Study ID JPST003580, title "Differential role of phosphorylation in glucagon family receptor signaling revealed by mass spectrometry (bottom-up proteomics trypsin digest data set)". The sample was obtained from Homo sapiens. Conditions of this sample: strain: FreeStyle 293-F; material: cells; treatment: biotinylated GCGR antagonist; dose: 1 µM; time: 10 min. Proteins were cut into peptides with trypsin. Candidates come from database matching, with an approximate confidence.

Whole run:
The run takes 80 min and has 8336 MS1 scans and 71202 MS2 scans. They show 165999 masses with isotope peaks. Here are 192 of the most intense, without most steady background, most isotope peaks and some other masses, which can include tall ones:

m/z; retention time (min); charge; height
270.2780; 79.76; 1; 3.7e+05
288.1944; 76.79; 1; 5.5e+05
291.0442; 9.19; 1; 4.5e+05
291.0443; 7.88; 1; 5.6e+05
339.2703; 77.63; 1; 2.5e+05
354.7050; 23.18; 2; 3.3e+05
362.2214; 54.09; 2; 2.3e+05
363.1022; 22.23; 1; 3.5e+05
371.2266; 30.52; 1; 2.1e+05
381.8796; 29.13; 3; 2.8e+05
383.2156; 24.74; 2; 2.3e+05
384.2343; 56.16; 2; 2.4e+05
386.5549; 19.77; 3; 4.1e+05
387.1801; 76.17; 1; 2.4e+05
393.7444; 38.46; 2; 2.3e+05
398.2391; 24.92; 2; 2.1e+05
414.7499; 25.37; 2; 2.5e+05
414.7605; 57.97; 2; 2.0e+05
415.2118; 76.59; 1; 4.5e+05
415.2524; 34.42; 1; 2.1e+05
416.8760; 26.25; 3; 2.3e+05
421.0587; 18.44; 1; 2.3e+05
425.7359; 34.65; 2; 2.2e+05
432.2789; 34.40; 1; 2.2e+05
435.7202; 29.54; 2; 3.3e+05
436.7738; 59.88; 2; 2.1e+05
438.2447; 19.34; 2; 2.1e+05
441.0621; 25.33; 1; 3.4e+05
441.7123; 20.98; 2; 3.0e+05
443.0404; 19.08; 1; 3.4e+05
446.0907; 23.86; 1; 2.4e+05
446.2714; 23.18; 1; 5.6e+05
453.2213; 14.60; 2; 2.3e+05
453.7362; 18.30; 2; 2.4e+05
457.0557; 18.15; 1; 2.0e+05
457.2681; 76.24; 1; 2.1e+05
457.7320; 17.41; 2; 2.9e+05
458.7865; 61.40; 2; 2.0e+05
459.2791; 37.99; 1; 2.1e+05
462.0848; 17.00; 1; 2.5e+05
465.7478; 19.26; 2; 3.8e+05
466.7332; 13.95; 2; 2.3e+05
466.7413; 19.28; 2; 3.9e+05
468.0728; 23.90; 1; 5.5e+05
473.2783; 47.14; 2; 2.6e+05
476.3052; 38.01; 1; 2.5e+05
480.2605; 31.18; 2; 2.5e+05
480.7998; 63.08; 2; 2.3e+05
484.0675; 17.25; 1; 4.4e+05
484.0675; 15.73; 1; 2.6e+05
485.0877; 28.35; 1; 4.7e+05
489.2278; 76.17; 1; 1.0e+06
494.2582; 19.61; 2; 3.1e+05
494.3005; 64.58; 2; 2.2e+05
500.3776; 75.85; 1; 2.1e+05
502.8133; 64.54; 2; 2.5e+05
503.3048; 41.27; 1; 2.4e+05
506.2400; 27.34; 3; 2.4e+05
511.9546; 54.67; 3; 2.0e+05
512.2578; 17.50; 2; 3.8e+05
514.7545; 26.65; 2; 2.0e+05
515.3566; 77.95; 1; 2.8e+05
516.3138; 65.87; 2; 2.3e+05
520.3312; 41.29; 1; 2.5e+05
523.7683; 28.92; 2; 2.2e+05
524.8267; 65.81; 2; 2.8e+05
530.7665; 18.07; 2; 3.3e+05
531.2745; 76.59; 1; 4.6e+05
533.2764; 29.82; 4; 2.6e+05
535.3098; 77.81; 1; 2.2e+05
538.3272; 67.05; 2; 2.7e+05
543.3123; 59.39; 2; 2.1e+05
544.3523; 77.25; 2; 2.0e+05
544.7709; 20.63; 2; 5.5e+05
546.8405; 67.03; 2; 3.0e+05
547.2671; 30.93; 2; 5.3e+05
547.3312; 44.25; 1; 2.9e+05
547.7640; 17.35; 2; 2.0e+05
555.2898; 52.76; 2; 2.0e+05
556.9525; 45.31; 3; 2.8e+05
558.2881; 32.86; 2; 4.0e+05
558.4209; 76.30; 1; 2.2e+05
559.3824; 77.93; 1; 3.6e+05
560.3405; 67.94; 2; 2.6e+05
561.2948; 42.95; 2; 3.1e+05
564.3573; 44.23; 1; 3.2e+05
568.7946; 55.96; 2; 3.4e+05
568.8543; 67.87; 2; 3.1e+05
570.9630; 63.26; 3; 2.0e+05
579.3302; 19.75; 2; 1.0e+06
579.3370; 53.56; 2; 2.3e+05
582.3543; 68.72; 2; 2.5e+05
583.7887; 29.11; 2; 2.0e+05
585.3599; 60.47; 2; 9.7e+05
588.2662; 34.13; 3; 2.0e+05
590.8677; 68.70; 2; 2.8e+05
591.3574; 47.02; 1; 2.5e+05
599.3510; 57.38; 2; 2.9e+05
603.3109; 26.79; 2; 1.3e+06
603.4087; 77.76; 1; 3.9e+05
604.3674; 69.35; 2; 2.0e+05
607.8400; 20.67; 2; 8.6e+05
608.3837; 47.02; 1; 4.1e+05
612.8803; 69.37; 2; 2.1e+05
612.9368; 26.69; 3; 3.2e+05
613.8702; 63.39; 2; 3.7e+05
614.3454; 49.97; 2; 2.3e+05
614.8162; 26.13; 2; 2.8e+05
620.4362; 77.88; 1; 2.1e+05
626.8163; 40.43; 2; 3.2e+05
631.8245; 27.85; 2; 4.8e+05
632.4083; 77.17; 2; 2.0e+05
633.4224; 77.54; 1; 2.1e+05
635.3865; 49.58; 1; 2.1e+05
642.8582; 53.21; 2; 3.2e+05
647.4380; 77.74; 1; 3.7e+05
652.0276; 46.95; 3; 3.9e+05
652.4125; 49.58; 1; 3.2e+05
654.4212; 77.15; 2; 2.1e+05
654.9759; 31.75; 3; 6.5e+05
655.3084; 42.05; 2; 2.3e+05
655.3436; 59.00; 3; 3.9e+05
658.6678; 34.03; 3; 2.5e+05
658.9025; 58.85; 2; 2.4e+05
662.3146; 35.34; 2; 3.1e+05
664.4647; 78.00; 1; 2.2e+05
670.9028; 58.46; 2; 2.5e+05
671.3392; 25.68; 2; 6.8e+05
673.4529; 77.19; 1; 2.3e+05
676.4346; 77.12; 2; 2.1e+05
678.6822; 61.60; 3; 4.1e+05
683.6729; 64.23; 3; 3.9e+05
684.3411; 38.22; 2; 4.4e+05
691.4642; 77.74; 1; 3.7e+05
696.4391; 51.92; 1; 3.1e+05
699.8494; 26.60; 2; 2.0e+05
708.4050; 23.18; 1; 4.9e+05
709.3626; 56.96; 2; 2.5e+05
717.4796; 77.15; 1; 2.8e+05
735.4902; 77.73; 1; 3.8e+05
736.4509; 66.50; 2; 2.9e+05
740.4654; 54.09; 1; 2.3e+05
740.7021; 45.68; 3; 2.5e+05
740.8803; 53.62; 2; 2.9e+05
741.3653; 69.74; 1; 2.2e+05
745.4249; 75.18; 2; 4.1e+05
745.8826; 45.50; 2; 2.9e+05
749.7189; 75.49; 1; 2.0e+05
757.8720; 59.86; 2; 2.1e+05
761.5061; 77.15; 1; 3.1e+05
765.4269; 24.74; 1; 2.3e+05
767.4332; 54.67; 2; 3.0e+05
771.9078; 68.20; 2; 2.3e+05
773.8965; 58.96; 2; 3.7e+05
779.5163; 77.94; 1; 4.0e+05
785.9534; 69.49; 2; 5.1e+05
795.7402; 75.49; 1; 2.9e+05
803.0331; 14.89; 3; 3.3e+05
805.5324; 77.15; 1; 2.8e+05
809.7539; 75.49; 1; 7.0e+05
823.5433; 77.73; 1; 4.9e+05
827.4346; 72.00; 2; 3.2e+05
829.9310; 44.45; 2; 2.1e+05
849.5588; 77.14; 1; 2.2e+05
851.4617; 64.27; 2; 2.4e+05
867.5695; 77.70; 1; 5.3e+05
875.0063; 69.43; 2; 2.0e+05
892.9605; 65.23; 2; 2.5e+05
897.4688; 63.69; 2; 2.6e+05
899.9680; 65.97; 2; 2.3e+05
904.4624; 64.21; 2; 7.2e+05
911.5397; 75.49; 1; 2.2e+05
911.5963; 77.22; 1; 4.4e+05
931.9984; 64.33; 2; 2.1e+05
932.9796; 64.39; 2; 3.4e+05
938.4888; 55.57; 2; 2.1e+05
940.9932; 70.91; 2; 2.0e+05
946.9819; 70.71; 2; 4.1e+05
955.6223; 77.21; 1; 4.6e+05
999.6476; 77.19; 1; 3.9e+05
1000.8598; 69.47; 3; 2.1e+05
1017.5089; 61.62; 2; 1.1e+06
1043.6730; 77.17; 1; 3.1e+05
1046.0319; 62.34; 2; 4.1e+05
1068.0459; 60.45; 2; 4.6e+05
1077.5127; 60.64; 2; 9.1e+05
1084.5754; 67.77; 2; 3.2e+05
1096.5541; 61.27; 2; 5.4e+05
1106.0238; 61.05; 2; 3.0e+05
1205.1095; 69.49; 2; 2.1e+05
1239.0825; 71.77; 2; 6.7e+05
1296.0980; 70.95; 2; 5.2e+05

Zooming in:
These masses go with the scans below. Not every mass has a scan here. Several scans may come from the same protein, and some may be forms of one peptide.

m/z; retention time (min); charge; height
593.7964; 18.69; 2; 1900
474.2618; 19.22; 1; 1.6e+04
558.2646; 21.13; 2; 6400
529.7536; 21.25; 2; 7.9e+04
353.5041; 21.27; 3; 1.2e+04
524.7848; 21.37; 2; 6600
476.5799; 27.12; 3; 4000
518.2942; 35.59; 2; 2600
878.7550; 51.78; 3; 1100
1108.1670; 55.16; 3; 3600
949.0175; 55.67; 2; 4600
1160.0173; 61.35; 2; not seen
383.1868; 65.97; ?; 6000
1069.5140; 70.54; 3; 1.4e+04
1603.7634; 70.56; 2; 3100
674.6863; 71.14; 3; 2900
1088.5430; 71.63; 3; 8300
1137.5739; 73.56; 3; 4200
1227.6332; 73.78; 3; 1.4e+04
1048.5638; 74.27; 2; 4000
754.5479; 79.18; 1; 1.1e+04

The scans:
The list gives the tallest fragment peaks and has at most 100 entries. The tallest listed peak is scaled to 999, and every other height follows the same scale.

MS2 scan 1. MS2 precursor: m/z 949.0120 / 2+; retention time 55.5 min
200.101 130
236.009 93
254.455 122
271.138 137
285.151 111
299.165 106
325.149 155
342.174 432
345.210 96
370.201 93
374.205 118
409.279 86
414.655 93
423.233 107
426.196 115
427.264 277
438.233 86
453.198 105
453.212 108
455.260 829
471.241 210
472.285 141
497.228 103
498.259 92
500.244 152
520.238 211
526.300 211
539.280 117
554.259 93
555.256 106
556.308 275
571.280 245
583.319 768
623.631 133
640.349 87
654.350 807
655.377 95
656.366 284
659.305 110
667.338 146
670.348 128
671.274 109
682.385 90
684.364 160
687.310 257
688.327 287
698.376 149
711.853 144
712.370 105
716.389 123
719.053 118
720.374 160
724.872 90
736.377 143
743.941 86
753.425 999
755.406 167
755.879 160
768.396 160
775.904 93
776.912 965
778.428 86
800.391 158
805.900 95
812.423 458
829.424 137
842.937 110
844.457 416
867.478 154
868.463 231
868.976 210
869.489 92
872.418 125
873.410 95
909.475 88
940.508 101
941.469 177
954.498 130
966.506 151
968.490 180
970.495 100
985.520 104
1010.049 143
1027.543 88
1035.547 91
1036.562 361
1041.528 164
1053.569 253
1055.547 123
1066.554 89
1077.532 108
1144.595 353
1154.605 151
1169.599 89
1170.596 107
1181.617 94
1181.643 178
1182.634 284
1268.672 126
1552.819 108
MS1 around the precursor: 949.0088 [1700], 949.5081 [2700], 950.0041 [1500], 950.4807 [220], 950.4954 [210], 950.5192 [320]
Suggested sequence: AQAALQAVNSVQSGNLALAA [0.99]
Assigned peaks:
ion	m/z
b2	200.101
b3	271.138
b4-NH3	325.149
b4	342.174
y4	345.210
a5	427.264
b5-NH3	438.233
b5	455.260
b6	583.319
b7	654.350
y8-H2O	698.376
y8	716.389
b8	753.425
y9	844.457
b9	867.478
prec-NH3^2+	940.508
b10	954.498
b11-H2O	1035.547
b11-NH3	1036.562
b11	1053.569
y12	1144.595
b12	1181.617
b13	1268.672
b16	1552.819

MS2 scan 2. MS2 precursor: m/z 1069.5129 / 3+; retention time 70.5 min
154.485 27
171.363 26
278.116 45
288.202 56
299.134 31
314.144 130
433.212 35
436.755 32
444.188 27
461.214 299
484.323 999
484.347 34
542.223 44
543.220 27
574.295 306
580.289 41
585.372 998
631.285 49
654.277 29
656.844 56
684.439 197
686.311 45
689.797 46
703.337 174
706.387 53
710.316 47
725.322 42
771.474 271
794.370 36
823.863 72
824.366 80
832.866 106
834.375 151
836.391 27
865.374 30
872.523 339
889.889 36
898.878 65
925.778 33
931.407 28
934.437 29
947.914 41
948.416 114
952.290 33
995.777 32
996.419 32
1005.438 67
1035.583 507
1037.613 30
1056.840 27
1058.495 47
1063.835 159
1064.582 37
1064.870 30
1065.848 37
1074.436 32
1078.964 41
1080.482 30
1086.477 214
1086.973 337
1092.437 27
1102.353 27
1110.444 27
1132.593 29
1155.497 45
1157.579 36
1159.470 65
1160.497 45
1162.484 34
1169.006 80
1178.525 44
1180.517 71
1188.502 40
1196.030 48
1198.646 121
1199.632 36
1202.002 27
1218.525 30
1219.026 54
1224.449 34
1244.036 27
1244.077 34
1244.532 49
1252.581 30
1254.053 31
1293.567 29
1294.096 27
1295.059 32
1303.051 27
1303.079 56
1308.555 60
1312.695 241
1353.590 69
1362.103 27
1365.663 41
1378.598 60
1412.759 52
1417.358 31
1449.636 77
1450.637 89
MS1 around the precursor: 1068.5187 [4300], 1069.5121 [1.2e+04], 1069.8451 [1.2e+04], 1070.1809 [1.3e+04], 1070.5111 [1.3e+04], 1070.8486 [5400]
Suggested sequence: NQAFIEMNTEEAANTMVNYYTSVTPVLR [0.99]
Assigned peaks:
ion	m/z
y2	288.202
b3	314.144
b4-NH3	444.188
b4	461.214
y4	484.323
internal-NYYT	542.223
b5	574.295
y5	585.372
y11^2+	656.844
y6	684.439
b6-NH3	686.311
b6	703.337
y12^2+	706.387
y7	771.474
b7	834.375
y8	872.523
b8-NH3	931.407
b8	948.416
y9	1035.583
prec-NH3^3+	1063.835
b10-H2O	1160.497
b10	1178.525
y10	1198.646
y22-NH3^2+	1244.077
y22^2+	1252.581
y11	1312.695
b12	1378.598
b13	1449.636
b13 isotope	1450.637

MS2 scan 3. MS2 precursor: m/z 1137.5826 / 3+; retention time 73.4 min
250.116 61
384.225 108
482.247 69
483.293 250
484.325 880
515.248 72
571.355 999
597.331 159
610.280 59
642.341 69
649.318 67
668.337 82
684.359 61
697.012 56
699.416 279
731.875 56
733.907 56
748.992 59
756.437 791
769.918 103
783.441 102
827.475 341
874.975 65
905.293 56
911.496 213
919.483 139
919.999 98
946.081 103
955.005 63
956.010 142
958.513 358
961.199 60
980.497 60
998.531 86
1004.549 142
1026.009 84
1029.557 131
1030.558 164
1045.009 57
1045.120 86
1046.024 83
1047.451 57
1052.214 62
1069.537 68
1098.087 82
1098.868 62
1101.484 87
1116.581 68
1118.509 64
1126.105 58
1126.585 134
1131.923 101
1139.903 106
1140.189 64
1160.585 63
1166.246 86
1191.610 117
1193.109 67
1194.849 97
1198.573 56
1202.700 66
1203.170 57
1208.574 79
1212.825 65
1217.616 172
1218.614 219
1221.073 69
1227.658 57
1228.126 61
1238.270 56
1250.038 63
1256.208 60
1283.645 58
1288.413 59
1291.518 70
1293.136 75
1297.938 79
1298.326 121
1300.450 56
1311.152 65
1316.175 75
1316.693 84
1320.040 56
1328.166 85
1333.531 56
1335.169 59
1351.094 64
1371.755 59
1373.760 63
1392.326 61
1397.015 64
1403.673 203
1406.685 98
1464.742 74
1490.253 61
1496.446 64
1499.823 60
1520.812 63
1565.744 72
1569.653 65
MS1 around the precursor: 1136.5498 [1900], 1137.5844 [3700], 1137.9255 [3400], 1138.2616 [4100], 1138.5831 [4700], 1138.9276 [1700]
Suggested sequence: ALQAVNSVQSGNLALAASAAAVDAGMAMAGQSPVLR [0.90]
Assigned peaks:
ion	m/z
b4	384.225
b5	483.293
y4	484.325
y5	571.355
b6	597.331
b7	684.359
y6	699.416
y7	756.437
b8	783.441
y8	827.475
b9	911.496
y9	958.513
b10	998.531
y10	1029.557
y10 isotope	1030.558
prec-NH3^3+	1131.923
y11	1160.585
y12	1217.616
y12 isotope	1218.614
y14	1403.673
y31^2+	1464.742
b16-NH3	1520.812

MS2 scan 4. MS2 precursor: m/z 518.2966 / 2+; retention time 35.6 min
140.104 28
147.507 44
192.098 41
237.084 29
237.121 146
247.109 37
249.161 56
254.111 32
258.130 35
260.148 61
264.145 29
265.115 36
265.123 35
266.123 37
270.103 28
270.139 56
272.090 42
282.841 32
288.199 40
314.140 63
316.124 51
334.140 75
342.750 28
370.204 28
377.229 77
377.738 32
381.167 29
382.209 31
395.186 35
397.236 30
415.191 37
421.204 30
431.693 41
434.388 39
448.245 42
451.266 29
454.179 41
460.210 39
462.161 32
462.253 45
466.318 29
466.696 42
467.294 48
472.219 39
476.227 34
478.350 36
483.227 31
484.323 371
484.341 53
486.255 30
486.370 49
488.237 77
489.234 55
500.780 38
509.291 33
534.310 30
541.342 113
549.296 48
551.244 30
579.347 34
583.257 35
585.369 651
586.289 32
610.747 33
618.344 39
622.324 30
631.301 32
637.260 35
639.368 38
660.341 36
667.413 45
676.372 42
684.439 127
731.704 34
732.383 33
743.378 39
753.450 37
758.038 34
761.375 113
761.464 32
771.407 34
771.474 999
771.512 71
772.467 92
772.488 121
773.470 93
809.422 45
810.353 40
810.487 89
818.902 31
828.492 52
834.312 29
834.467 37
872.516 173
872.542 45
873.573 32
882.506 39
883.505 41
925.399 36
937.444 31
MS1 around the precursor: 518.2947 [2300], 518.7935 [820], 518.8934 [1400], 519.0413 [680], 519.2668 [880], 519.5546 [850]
Relative to scan 2, the neutral mass is about 2170.94 Da lighter. The peaks in common include that scan's y2, y4, y5, y6, y7 and y8.
Suggested sequence: YTSVTPVLR [0.99]
Assigned peaks:
ion	m/z
a2	237.121
b2-H2O	247.109
b2	265.115
y2	288.199
b3-H2O	334.140
y7-H2O^2+	377.229
y4-NH3	467.294
y4	484.323
prec-H2O^2+	509.291
y5	585.369
b6-H2O	631.301
y6-NH3	667.413
y6	684.439
y7-H2O	753.450
y7	771.474
y8	872.516

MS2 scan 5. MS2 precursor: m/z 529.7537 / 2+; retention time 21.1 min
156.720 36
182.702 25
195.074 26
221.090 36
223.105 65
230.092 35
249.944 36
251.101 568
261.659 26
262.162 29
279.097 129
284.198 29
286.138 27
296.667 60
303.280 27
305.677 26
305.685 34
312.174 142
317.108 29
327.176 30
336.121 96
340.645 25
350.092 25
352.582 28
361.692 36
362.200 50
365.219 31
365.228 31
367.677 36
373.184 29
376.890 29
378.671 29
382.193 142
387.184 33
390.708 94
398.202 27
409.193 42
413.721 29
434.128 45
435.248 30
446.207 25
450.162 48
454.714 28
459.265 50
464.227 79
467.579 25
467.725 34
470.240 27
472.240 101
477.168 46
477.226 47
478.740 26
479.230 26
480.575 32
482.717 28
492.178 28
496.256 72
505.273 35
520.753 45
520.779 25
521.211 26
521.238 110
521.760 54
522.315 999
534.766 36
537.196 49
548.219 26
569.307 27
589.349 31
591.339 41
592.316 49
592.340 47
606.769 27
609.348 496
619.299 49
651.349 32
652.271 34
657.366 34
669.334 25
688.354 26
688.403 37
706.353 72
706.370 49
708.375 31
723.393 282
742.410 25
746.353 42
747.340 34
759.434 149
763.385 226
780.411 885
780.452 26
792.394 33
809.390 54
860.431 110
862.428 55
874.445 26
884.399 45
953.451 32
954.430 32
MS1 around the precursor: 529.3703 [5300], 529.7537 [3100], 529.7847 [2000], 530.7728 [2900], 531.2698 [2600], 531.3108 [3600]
Suggested sequence: DYGNSPLHR [0.99]
Assigned peaks:
ion	m/z
internal-YG	221.090
a2	251.101
y4^2+	261.659
b2	279.097
y5-NH3^2+	296.667
y2	312.174
b3	336.121
y6^2+	362.200
y7-NH3^2+	382.193
y7^2+	390.708
b4	450.162
y8^2+	472.240
prec-H2O^2+	520.753
prec-NH3^2+	521.238
y4	522.315
b5	537.196
y5-H2O	591.339
y5-NH3	592.316
y5	609.348
y6-NH3	706.370
y6	723.393
b7	747.340
y7-NH3	763.385
y7	780.411
b8	884.399

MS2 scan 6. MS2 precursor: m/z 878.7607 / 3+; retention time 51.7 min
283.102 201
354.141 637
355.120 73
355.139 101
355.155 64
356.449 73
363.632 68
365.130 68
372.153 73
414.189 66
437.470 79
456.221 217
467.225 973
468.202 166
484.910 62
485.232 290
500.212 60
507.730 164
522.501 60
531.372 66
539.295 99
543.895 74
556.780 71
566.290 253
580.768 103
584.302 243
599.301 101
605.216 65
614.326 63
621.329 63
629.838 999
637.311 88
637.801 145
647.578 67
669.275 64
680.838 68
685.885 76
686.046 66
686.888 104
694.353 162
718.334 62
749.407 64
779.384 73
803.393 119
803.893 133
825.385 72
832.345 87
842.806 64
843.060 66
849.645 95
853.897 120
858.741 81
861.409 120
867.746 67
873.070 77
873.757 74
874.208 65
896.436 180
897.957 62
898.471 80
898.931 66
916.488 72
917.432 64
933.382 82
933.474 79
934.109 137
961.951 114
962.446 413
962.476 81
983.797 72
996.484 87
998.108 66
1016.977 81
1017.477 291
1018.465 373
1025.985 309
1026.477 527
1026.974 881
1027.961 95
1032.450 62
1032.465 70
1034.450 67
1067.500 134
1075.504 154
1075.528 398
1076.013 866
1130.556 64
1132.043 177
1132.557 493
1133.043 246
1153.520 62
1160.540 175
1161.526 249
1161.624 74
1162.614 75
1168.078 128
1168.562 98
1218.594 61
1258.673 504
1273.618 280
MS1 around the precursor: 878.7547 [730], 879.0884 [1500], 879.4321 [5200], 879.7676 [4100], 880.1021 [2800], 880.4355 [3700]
Suggested sequence: E(cam)NALVQMADGNQAQLAMSHLNGHK [0.20]; alternatively (cam)-ENALVQMADGNQAQLAMSHLNGHK [0.05]
Positional isomers that this scan does not fully resolve.
Assigned peaks (first sequence):
ion	m/z
b2-H2O	283.102
b3-H2O	354.141
b3-NH3	355.120
b3	372.153
b4-H2O	467.225
b4-NH3	468.202
b4	485.232
b5-H2O	566.290
b5	584.302
b6-H2O	694.353
y15^2+	803.393
y15^2+ isotope	803.893
b7-H2O	825.385
prec-NH3^3+	873.070
y17^2+	896.436
y18^2+	961.951
y19-H2O^2+	1016.977
y19-NH3^2+	1017.477
y19^2+	1025.985
y20^2+	1075.504
y21^2+	1132.043
y11-NH3	1218.594

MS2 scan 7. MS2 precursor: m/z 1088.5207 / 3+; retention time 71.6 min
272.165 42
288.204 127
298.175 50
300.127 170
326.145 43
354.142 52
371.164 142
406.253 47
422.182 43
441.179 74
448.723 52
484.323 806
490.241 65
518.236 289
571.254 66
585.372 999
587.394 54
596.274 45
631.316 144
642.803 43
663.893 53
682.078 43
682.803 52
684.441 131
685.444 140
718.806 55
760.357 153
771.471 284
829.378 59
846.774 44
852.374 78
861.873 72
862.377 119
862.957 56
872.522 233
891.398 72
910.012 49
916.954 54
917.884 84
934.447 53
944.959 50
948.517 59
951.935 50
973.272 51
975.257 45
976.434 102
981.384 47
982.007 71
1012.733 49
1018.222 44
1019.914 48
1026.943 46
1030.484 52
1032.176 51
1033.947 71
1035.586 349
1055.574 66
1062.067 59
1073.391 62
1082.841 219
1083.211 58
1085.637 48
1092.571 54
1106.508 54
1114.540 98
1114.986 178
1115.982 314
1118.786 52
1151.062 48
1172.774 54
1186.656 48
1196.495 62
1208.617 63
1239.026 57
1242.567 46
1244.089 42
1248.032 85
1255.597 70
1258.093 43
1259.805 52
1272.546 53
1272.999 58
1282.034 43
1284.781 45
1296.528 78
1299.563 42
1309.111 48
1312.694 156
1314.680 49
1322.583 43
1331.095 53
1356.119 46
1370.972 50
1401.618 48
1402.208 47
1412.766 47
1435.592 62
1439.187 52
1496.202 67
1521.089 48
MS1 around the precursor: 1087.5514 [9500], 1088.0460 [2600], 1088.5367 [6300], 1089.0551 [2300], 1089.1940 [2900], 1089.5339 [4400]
Relative to scan 2, this peptide measures about 57.02 Da heavier. The peaks in common include that scan's y2, y4, y5, y6, y7, y8, y9 and y11. Shifted by that mass: scan 2's b3 to 371.164, b4 to 518.236, b5 to 631.316, b6 to 760.357, b7 to 891.398.
Suggested sequence: (cam)-NQAFIEMNTEEAANTMVNYYTSVTPVLR [0.75]
Assigned peaks:
ion	m/z
y2	288.204
internal-VTP	298.175
b2	300.127
b3-NH3	354.142
b3	371.164
internal-NYY	441.179
y4	484.323
a4	490.241
b4	518.236
y5	585.372
b5	631.316
y6	684.441
b6	760.357
y7	771.471
y8	872.522
b7	891.398
y9	1035.586
prec-NH3^3+	1082.841
b9	1106.508
y22-NH3^2+	1244.089
y11	1312.694
b12	1435.592

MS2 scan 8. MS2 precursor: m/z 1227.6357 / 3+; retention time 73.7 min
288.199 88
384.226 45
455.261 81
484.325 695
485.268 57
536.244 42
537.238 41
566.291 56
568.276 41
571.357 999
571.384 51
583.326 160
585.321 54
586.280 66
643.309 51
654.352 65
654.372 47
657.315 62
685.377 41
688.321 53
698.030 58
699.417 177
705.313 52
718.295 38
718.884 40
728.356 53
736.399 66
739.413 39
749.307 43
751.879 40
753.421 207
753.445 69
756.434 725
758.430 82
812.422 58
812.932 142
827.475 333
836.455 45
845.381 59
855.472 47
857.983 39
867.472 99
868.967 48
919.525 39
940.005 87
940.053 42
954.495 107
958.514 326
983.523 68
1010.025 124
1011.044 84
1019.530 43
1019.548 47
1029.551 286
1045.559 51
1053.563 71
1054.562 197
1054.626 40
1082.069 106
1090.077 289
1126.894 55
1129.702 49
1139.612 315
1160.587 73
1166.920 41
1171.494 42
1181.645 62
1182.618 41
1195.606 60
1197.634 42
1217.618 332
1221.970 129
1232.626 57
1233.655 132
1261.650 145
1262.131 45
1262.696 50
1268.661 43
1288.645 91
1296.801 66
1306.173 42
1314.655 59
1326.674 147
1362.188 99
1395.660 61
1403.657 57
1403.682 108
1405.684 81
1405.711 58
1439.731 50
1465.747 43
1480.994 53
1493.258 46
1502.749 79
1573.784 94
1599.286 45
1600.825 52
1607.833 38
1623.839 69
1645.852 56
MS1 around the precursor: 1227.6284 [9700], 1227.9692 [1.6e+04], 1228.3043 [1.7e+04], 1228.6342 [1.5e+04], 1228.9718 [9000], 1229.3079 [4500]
Against scan 3, the neutral mass is about 270.16 Da heavier. The peaks in common include scan 3's y6, y7, y8, y9, y10, y11, y12 and y14. Moved by the same mass: that scan's b6 to 867.472 (b9 here), b9 to 1181.645 (b12 here).
Suggested sequence: AQAALQAVNSVQSGNLALAASAAAVDAGMAMAGQSPVLR [0.99]
Assigned peaks:
ion	m/z
y2	288.199
internal-QAAL	384.226
b5	455.261
y4	484.325
b6-NH3	566.291
y5	571.357
b6	583.326
b7	654.352
y6	699.417
b8-NH3	736.399
y7-NH3	739.413
y15^2+	751.879
b8	753.421
y7	756.434
y8	827.475
b9	867.472
b10	954.495
y9	958.514
y10	1029.551
b11	1053.563
y11	1160.587
b12	1181.645
y12	1217.618
prec-NH3^3+	1221.970
b13	1268.661
y13	1288.645
y28-NH3^2+	1306.173
y28^2+	1314.655
y14	1403.682
b15	1439.731
y15	1502.749
y16	1573.784
b17	1623.839

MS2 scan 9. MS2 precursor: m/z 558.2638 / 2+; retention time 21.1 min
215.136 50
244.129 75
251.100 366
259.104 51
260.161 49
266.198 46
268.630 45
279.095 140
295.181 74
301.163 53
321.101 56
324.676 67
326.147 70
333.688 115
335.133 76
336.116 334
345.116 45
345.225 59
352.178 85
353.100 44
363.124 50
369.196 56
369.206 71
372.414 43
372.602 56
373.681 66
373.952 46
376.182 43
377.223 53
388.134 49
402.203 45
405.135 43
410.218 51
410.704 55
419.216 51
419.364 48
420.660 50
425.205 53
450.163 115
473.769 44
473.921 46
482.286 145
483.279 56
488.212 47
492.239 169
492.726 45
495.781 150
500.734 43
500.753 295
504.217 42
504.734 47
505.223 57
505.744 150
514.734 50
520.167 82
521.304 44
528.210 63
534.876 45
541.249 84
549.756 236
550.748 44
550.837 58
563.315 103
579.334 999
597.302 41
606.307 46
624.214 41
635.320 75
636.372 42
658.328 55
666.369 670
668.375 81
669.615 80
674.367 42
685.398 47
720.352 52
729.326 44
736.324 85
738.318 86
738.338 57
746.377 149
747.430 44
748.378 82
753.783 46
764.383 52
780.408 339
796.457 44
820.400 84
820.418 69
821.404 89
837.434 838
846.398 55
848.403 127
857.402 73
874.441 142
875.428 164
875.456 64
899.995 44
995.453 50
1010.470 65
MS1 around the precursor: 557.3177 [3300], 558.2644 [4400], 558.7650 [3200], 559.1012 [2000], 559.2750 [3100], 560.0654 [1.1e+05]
Relative to scan 5, the neutral mass is about 57.02 Da heavier. The peaks in common include scan 5's b2, b3 and b4. Shifted by that mass: scan 5's y2 to 369.196, y4 to 579.334, y5 to 666.369, y6 to 780.408, y7 to 837.434.
Suggested sequence: DYGNSPLH(cam)R [0.75]
Assigned peaks:
ion	m/z
a2	251.100
internal-GNS	259.104
b2	279.095
y5^2+	333.688
internal-YGN	335.133
b3	336.116
y2-NH3	352.178
y2	369.196
y7-H2O^2+	410.218
y7-NH3^2+	410.704
y7^2+	419.216
b4	450.163
y3	482.286
y8-NH3^2+	492.239
y8^2+	500.753
b5-NH3	520.167
prec-NH3^2+	549.756
y4	579.334
y5	666.369
b7-H2O	729.326
y6	780.408
y7-NH3	820.400
y7	837.434

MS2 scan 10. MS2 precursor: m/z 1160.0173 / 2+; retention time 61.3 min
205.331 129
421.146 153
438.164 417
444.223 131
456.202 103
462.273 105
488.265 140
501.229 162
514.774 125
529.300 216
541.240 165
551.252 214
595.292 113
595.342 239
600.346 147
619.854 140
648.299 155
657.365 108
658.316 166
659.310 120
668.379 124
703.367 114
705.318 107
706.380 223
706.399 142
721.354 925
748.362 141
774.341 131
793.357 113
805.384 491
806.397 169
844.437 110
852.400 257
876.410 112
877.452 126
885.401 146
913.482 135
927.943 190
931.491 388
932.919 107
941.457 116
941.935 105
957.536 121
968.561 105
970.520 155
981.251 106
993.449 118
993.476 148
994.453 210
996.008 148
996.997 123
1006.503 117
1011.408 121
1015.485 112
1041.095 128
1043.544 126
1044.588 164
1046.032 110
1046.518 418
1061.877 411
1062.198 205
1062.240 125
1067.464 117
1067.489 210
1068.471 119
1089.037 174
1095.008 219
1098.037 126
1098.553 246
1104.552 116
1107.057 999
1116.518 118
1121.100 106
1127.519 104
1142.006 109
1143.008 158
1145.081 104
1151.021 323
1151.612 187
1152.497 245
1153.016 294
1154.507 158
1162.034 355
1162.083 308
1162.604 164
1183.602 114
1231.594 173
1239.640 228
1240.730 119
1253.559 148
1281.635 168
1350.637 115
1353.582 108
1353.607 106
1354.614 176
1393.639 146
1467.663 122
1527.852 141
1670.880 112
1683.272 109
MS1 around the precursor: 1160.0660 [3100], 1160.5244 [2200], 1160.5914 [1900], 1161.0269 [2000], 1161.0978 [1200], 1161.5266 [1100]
Suggested sequence: RGSDELFSTC(cam)VTNGPFIMSSN [0.75]
Assigned peaks:
ion	m/z
y4-NH3	421.146
y4	438.164
y5	551.252
b6	658.316
b7	805.384
y8	852.400
b17-NH3^2+	932.919
b17^2+	941.457
b9	993.476
y10	1067.489
prec-H2O^2+	1151.021
b12	1353.607
b12 isotope	1354.614
b13	1467.663

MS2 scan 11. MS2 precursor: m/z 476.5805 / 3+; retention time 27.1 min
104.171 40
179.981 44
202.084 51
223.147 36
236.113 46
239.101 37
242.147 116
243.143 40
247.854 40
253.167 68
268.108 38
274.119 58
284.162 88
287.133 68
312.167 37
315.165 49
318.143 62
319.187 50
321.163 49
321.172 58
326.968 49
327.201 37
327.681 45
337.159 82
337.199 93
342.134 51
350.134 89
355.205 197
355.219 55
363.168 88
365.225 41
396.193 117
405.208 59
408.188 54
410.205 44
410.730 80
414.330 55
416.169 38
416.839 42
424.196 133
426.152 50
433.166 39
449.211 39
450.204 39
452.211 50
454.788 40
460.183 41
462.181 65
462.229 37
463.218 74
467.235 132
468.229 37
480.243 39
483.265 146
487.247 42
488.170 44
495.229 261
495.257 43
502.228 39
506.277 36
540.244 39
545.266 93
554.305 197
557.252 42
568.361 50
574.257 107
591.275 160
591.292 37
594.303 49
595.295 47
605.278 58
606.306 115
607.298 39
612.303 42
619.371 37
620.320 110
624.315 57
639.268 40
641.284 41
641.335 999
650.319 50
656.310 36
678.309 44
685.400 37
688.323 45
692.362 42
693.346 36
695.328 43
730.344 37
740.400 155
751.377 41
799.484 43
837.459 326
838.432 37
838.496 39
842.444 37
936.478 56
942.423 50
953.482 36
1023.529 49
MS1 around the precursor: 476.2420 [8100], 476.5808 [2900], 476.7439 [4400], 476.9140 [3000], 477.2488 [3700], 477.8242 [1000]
Suggested sequence: LQYADPVSAQHAK [0.99]
Assigned peaks:
ion	m/z
b2	242.147
internal-PVS	284.162
internal-SAQ	287.133
y6-H2O^2+	312.167
y6^2+	321.172
internal-AQH	337.159
y3-H2O	337.199
internal-YAD	350.134
y3	355.205
b3	405.208
internal-SAQH	424.196
y9-NH3^2+	468.229
y4	483.265
y5	554.305
b5-NH3	574.257
b5	591.275
y6-NH3	624.315
y6	641.335
b6	688.323
y7	740.400
y8	837.459
y10	1023.529

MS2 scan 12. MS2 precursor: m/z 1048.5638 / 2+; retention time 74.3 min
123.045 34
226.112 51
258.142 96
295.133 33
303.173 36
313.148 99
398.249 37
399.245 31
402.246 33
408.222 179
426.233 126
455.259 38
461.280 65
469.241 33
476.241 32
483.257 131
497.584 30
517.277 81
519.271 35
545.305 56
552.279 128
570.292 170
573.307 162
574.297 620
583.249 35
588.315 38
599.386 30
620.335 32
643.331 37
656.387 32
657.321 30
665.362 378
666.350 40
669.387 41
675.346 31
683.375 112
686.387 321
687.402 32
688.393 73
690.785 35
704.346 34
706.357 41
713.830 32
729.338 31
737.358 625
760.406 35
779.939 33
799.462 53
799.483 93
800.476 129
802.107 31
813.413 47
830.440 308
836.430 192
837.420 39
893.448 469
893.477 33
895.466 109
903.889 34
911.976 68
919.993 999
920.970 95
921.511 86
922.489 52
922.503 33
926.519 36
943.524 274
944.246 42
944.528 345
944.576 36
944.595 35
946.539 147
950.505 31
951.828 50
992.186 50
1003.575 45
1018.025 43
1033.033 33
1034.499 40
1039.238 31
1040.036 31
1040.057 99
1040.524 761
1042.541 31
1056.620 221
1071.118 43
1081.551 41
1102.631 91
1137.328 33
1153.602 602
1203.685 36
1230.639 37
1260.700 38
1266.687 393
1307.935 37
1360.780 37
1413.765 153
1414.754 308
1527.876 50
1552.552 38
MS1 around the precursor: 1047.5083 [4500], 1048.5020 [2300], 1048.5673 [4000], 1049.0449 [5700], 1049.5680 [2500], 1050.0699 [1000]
Suggested sequence: (cam)-VTPQSLFILFGVYGDVQR [0.75]
Assigned peaks:
ion	m/z
b2	258.142
y2	303.173
y3	402.246
internal-PQSL	426.233
a4	455.259
internal-SLFI	461.280
b4	483.257
y4	517.277
b5-H2O	552.279
b5	570.292
internal-PQSLF	573.307
y5	574.297
b6-H2O	665.362
b6-NH3	666.350
b6	683.375
internal-PQSLFI	686.387
y6	737.358
b7-NH3	813.413
b7	830.440
y7	836.430
y8	893.448
y16^2+	919.993
b8	943.524
prec-NH3^2+	1040.057
y9	1040.524
b9	1056.620
y10	1153.602
b10	1203.685
b11	1260.700
y11	1266.687
y12	1413.765

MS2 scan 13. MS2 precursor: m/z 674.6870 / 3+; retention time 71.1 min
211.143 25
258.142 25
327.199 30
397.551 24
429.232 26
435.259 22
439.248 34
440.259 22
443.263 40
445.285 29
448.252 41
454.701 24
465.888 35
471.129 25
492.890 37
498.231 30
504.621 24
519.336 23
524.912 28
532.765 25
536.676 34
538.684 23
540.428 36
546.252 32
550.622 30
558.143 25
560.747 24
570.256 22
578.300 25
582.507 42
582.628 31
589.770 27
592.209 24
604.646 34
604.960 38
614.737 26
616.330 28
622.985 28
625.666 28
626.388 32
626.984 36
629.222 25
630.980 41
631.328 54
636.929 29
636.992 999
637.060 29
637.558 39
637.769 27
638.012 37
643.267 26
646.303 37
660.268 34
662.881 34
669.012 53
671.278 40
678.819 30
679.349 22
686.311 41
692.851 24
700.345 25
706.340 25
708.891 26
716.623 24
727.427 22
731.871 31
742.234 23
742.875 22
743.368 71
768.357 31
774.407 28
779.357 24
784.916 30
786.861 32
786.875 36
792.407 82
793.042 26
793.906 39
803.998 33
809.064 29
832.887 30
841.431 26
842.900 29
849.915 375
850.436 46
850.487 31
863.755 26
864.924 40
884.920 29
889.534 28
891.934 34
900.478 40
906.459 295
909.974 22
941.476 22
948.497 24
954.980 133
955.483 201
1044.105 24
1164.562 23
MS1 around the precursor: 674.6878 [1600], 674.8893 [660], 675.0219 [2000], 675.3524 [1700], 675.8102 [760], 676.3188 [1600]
Suggested sequence: no reliable match

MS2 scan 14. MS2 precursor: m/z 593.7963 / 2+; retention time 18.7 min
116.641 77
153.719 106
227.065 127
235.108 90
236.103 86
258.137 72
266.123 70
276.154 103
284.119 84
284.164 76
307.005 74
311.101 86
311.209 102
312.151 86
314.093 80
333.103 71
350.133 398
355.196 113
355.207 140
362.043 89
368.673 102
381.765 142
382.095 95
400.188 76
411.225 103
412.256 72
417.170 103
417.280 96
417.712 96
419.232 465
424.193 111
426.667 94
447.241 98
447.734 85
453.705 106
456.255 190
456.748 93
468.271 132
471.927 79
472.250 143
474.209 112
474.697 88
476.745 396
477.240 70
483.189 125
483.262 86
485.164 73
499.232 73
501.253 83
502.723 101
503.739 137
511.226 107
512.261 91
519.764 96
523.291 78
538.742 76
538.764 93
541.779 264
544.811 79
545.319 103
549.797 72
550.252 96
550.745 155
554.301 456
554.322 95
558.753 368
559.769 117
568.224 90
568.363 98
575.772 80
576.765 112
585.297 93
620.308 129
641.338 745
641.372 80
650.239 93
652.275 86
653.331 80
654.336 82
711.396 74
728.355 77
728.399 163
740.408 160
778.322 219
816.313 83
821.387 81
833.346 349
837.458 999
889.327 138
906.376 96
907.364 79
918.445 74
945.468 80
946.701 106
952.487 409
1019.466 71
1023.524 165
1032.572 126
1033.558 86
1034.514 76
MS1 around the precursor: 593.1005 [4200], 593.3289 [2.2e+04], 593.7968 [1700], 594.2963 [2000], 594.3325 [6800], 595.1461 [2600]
Compared with scan 11, this peptide measures about 241.14 Da lighter. Recurring here: scan 11's y3, y4, y5, y6, y7, y8 and y10. Shifted by that mass: that scan's b5 to 350.133 (b3 here).
Suggested sequence: YADPVSAQHAK [0.99]
Assigned peaks:
ion	m/z
b2	235.108
b3	350.133
internal-PVSA	355.196
y3	355.207
y8^2+	419.232
internal-SAQH	424.193
y9^2+	476.745
y4	483.262
y10^2+	512.261
y5	554.301
y6	641.338
y7	740.408
y8	837.458
y9	952.487
y10	1023.524

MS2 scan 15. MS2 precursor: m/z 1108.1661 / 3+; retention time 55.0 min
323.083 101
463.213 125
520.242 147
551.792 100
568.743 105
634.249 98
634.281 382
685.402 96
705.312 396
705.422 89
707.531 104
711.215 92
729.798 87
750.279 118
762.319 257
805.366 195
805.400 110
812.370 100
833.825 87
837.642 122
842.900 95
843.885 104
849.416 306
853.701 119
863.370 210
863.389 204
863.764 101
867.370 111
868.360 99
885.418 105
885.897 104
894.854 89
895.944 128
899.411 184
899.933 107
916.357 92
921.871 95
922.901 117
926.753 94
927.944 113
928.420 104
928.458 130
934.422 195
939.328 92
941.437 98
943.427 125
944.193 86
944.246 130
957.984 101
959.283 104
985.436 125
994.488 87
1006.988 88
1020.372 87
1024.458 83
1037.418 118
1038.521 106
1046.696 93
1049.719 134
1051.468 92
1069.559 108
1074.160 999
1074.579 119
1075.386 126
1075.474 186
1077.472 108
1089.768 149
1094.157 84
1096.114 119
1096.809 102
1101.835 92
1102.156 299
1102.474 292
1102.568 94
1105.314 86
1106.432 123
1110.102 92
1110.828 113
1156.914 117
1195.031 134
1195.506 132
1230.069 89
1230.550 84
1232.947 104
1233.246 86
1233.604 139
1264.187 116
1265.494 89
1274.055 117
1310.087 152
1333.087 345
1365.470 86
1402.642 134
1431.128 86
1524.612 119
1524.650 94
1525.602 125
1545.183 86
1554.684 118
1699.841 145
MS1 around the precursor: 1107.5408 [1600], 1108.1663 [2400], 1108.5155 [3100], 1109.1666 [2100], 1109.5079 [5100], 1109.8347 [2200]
Suggested sequence: RGSDELFSTC(cam)VTN(deam)GPFIMSSNSASAANGNDSK [0.60]; alternatively RGSDELFSTC(cam)VTNGPFIMSSN(deam)SASAANGNDSK [0.20]
Positional isomers that this scan does not fully resolve.
Assigned peaks (first sequence):
ion	m/z
y4	463.213
y5	520.242
b10-NH3^2+	568.743
y6	634.281
y7	705.312
b7	805.400
y9	863.389
y18^2+	899.411
y10	934.422
y20^2+	985.436
prec-H2O^3+	1102.156
prec-NH3^3+	1102.474
b22^2+	1195.031
b23^2+	1230.550
b24^2+	1274.055
y26^2+	1333.087
b30^2+	1545.183

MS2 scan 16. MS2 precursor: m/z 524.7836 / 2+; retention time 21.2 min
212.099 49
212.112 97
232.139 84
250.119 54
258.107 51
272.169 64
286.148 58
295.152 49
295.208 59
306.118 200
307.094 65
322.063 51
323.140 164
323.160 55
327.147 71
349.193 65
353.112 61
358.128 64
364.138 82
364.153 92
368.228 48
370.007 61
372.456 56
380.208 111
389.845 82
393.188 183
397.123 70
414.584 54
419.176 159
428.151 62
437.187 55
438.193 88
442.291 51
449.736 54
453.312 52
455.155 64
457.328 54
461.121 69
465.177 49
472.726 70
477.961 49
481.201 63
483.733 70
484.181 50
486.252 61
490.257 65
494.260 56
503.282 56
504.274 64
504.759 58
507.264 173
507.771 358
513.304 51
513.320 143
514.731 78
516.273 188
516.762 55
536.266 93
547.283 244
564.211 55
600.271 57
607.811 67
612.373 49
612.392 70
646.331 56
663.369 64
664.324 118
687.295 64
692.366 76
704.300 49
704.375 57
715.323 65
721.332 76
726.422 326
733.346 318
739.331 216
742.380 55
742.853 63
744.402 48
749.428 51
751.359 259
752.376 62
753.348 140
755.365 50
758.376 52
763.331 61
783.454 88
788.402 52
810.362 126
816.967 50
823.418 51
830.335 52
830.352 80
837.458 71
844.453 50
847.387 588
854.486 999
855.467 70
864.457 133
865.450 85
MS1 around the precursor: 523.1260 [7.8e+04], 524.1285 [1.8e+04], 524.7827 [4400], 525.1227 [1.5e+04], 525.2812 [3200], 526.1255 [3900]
Suggested sequence: H(cam)QNVQLPR [0.50]; alternatively (cam)-HQNVQLPR [0.40]
Positional isomers that this scan does not fully resolve.
Assigned peaks (first sequence):
ion	m/z
y2	272.169
a2	295.152
b2-NH3	306.118
b2	323.140
y3-NH3	368.228
b3-H2O	419.176
b3	437.187
y4	513.320
prec-NH3^2+	516.273
b4	536.266
y5	612.392
b5	664.324
y6	726.422
y7-NH3	837.458
y7	854.486

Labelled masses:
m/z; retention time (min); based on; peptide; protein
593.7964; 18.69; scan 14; YADPVSAQHAK; PTBP1
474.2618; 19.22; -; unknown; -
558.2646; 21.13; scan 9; DYGNSPLH(cam)R (uncertain); PTBP1, if the peptide is right
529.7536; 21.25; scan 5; DYGNSPLHR; PTBP1
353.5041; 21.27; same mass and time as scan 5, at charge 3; DYGNSPLHR; PTBP1
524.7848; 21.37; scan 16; H(cam)QNVQLPR (site uncertain); PTBP1
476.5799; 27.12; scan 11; LQYADPVSAQHAK; PTBP1
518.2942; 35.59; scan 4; YTSVTPVLR; PTBP1
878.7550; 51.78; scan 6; E(cam)NALVQMADGNQAQLAMSHLNGHK (only a guess); PTBP1, if the peptide is right
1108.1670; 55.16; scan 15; RGSDELFSTC(cam)VTN(deam)GPFIMSSNSASAANGNDSK (uncertain); PTBP1, if the peptide is right
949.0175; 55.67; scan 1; AQAALQAVNSVQSGNLALAA; PTBP1
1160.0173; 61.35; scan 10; RGSDELFSTC(cam)VTNGPFIMSSN (uncertain); PTBP1, if the peptide is right
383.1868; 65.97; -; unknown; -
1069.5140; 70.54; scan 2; NQAFIEMNTEEAANTMVNYYTSVTPVLR; PTBP1
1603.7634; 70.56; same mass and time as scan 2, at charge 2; NQAFIEMNTEEAANTMVNYYTSVTPVLR; PTBP1
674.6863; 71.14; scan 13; unknown; -
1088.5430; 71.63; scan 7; (cam)-NQAFIEMNTEEAANTMVNYYTSVTPVLR (uncertain); PTBP1, if the peptide is right
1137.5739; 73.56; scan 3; ALQAVNSVQSGNLALAASAAAVDAGMAMAGQSPVLR; PTBP1
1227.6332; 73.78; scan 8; AQAALQAVNSVQSGNLALAASAAAVDAGMAMAGQSPVLR; PTBP1
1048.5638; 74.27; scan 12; (cam)-VTPQSLFILFGVYGDVQR (uncertain); PTBP1, if the peptide is right
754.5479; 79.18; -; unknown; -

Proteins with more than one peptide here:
- Scans 1, 2, 3, 4, 5, 8, 11, 14 and 16: 9 peptides of Polypyrimidine tract-binding protein 1 (PTBP1, P26599). These scans cover residues 95-122, 147-185, 226-238, 437-444 and 455-463 of its 557 residues. Scans 6, 7, 9, 10, 12 and 15 may belong here too.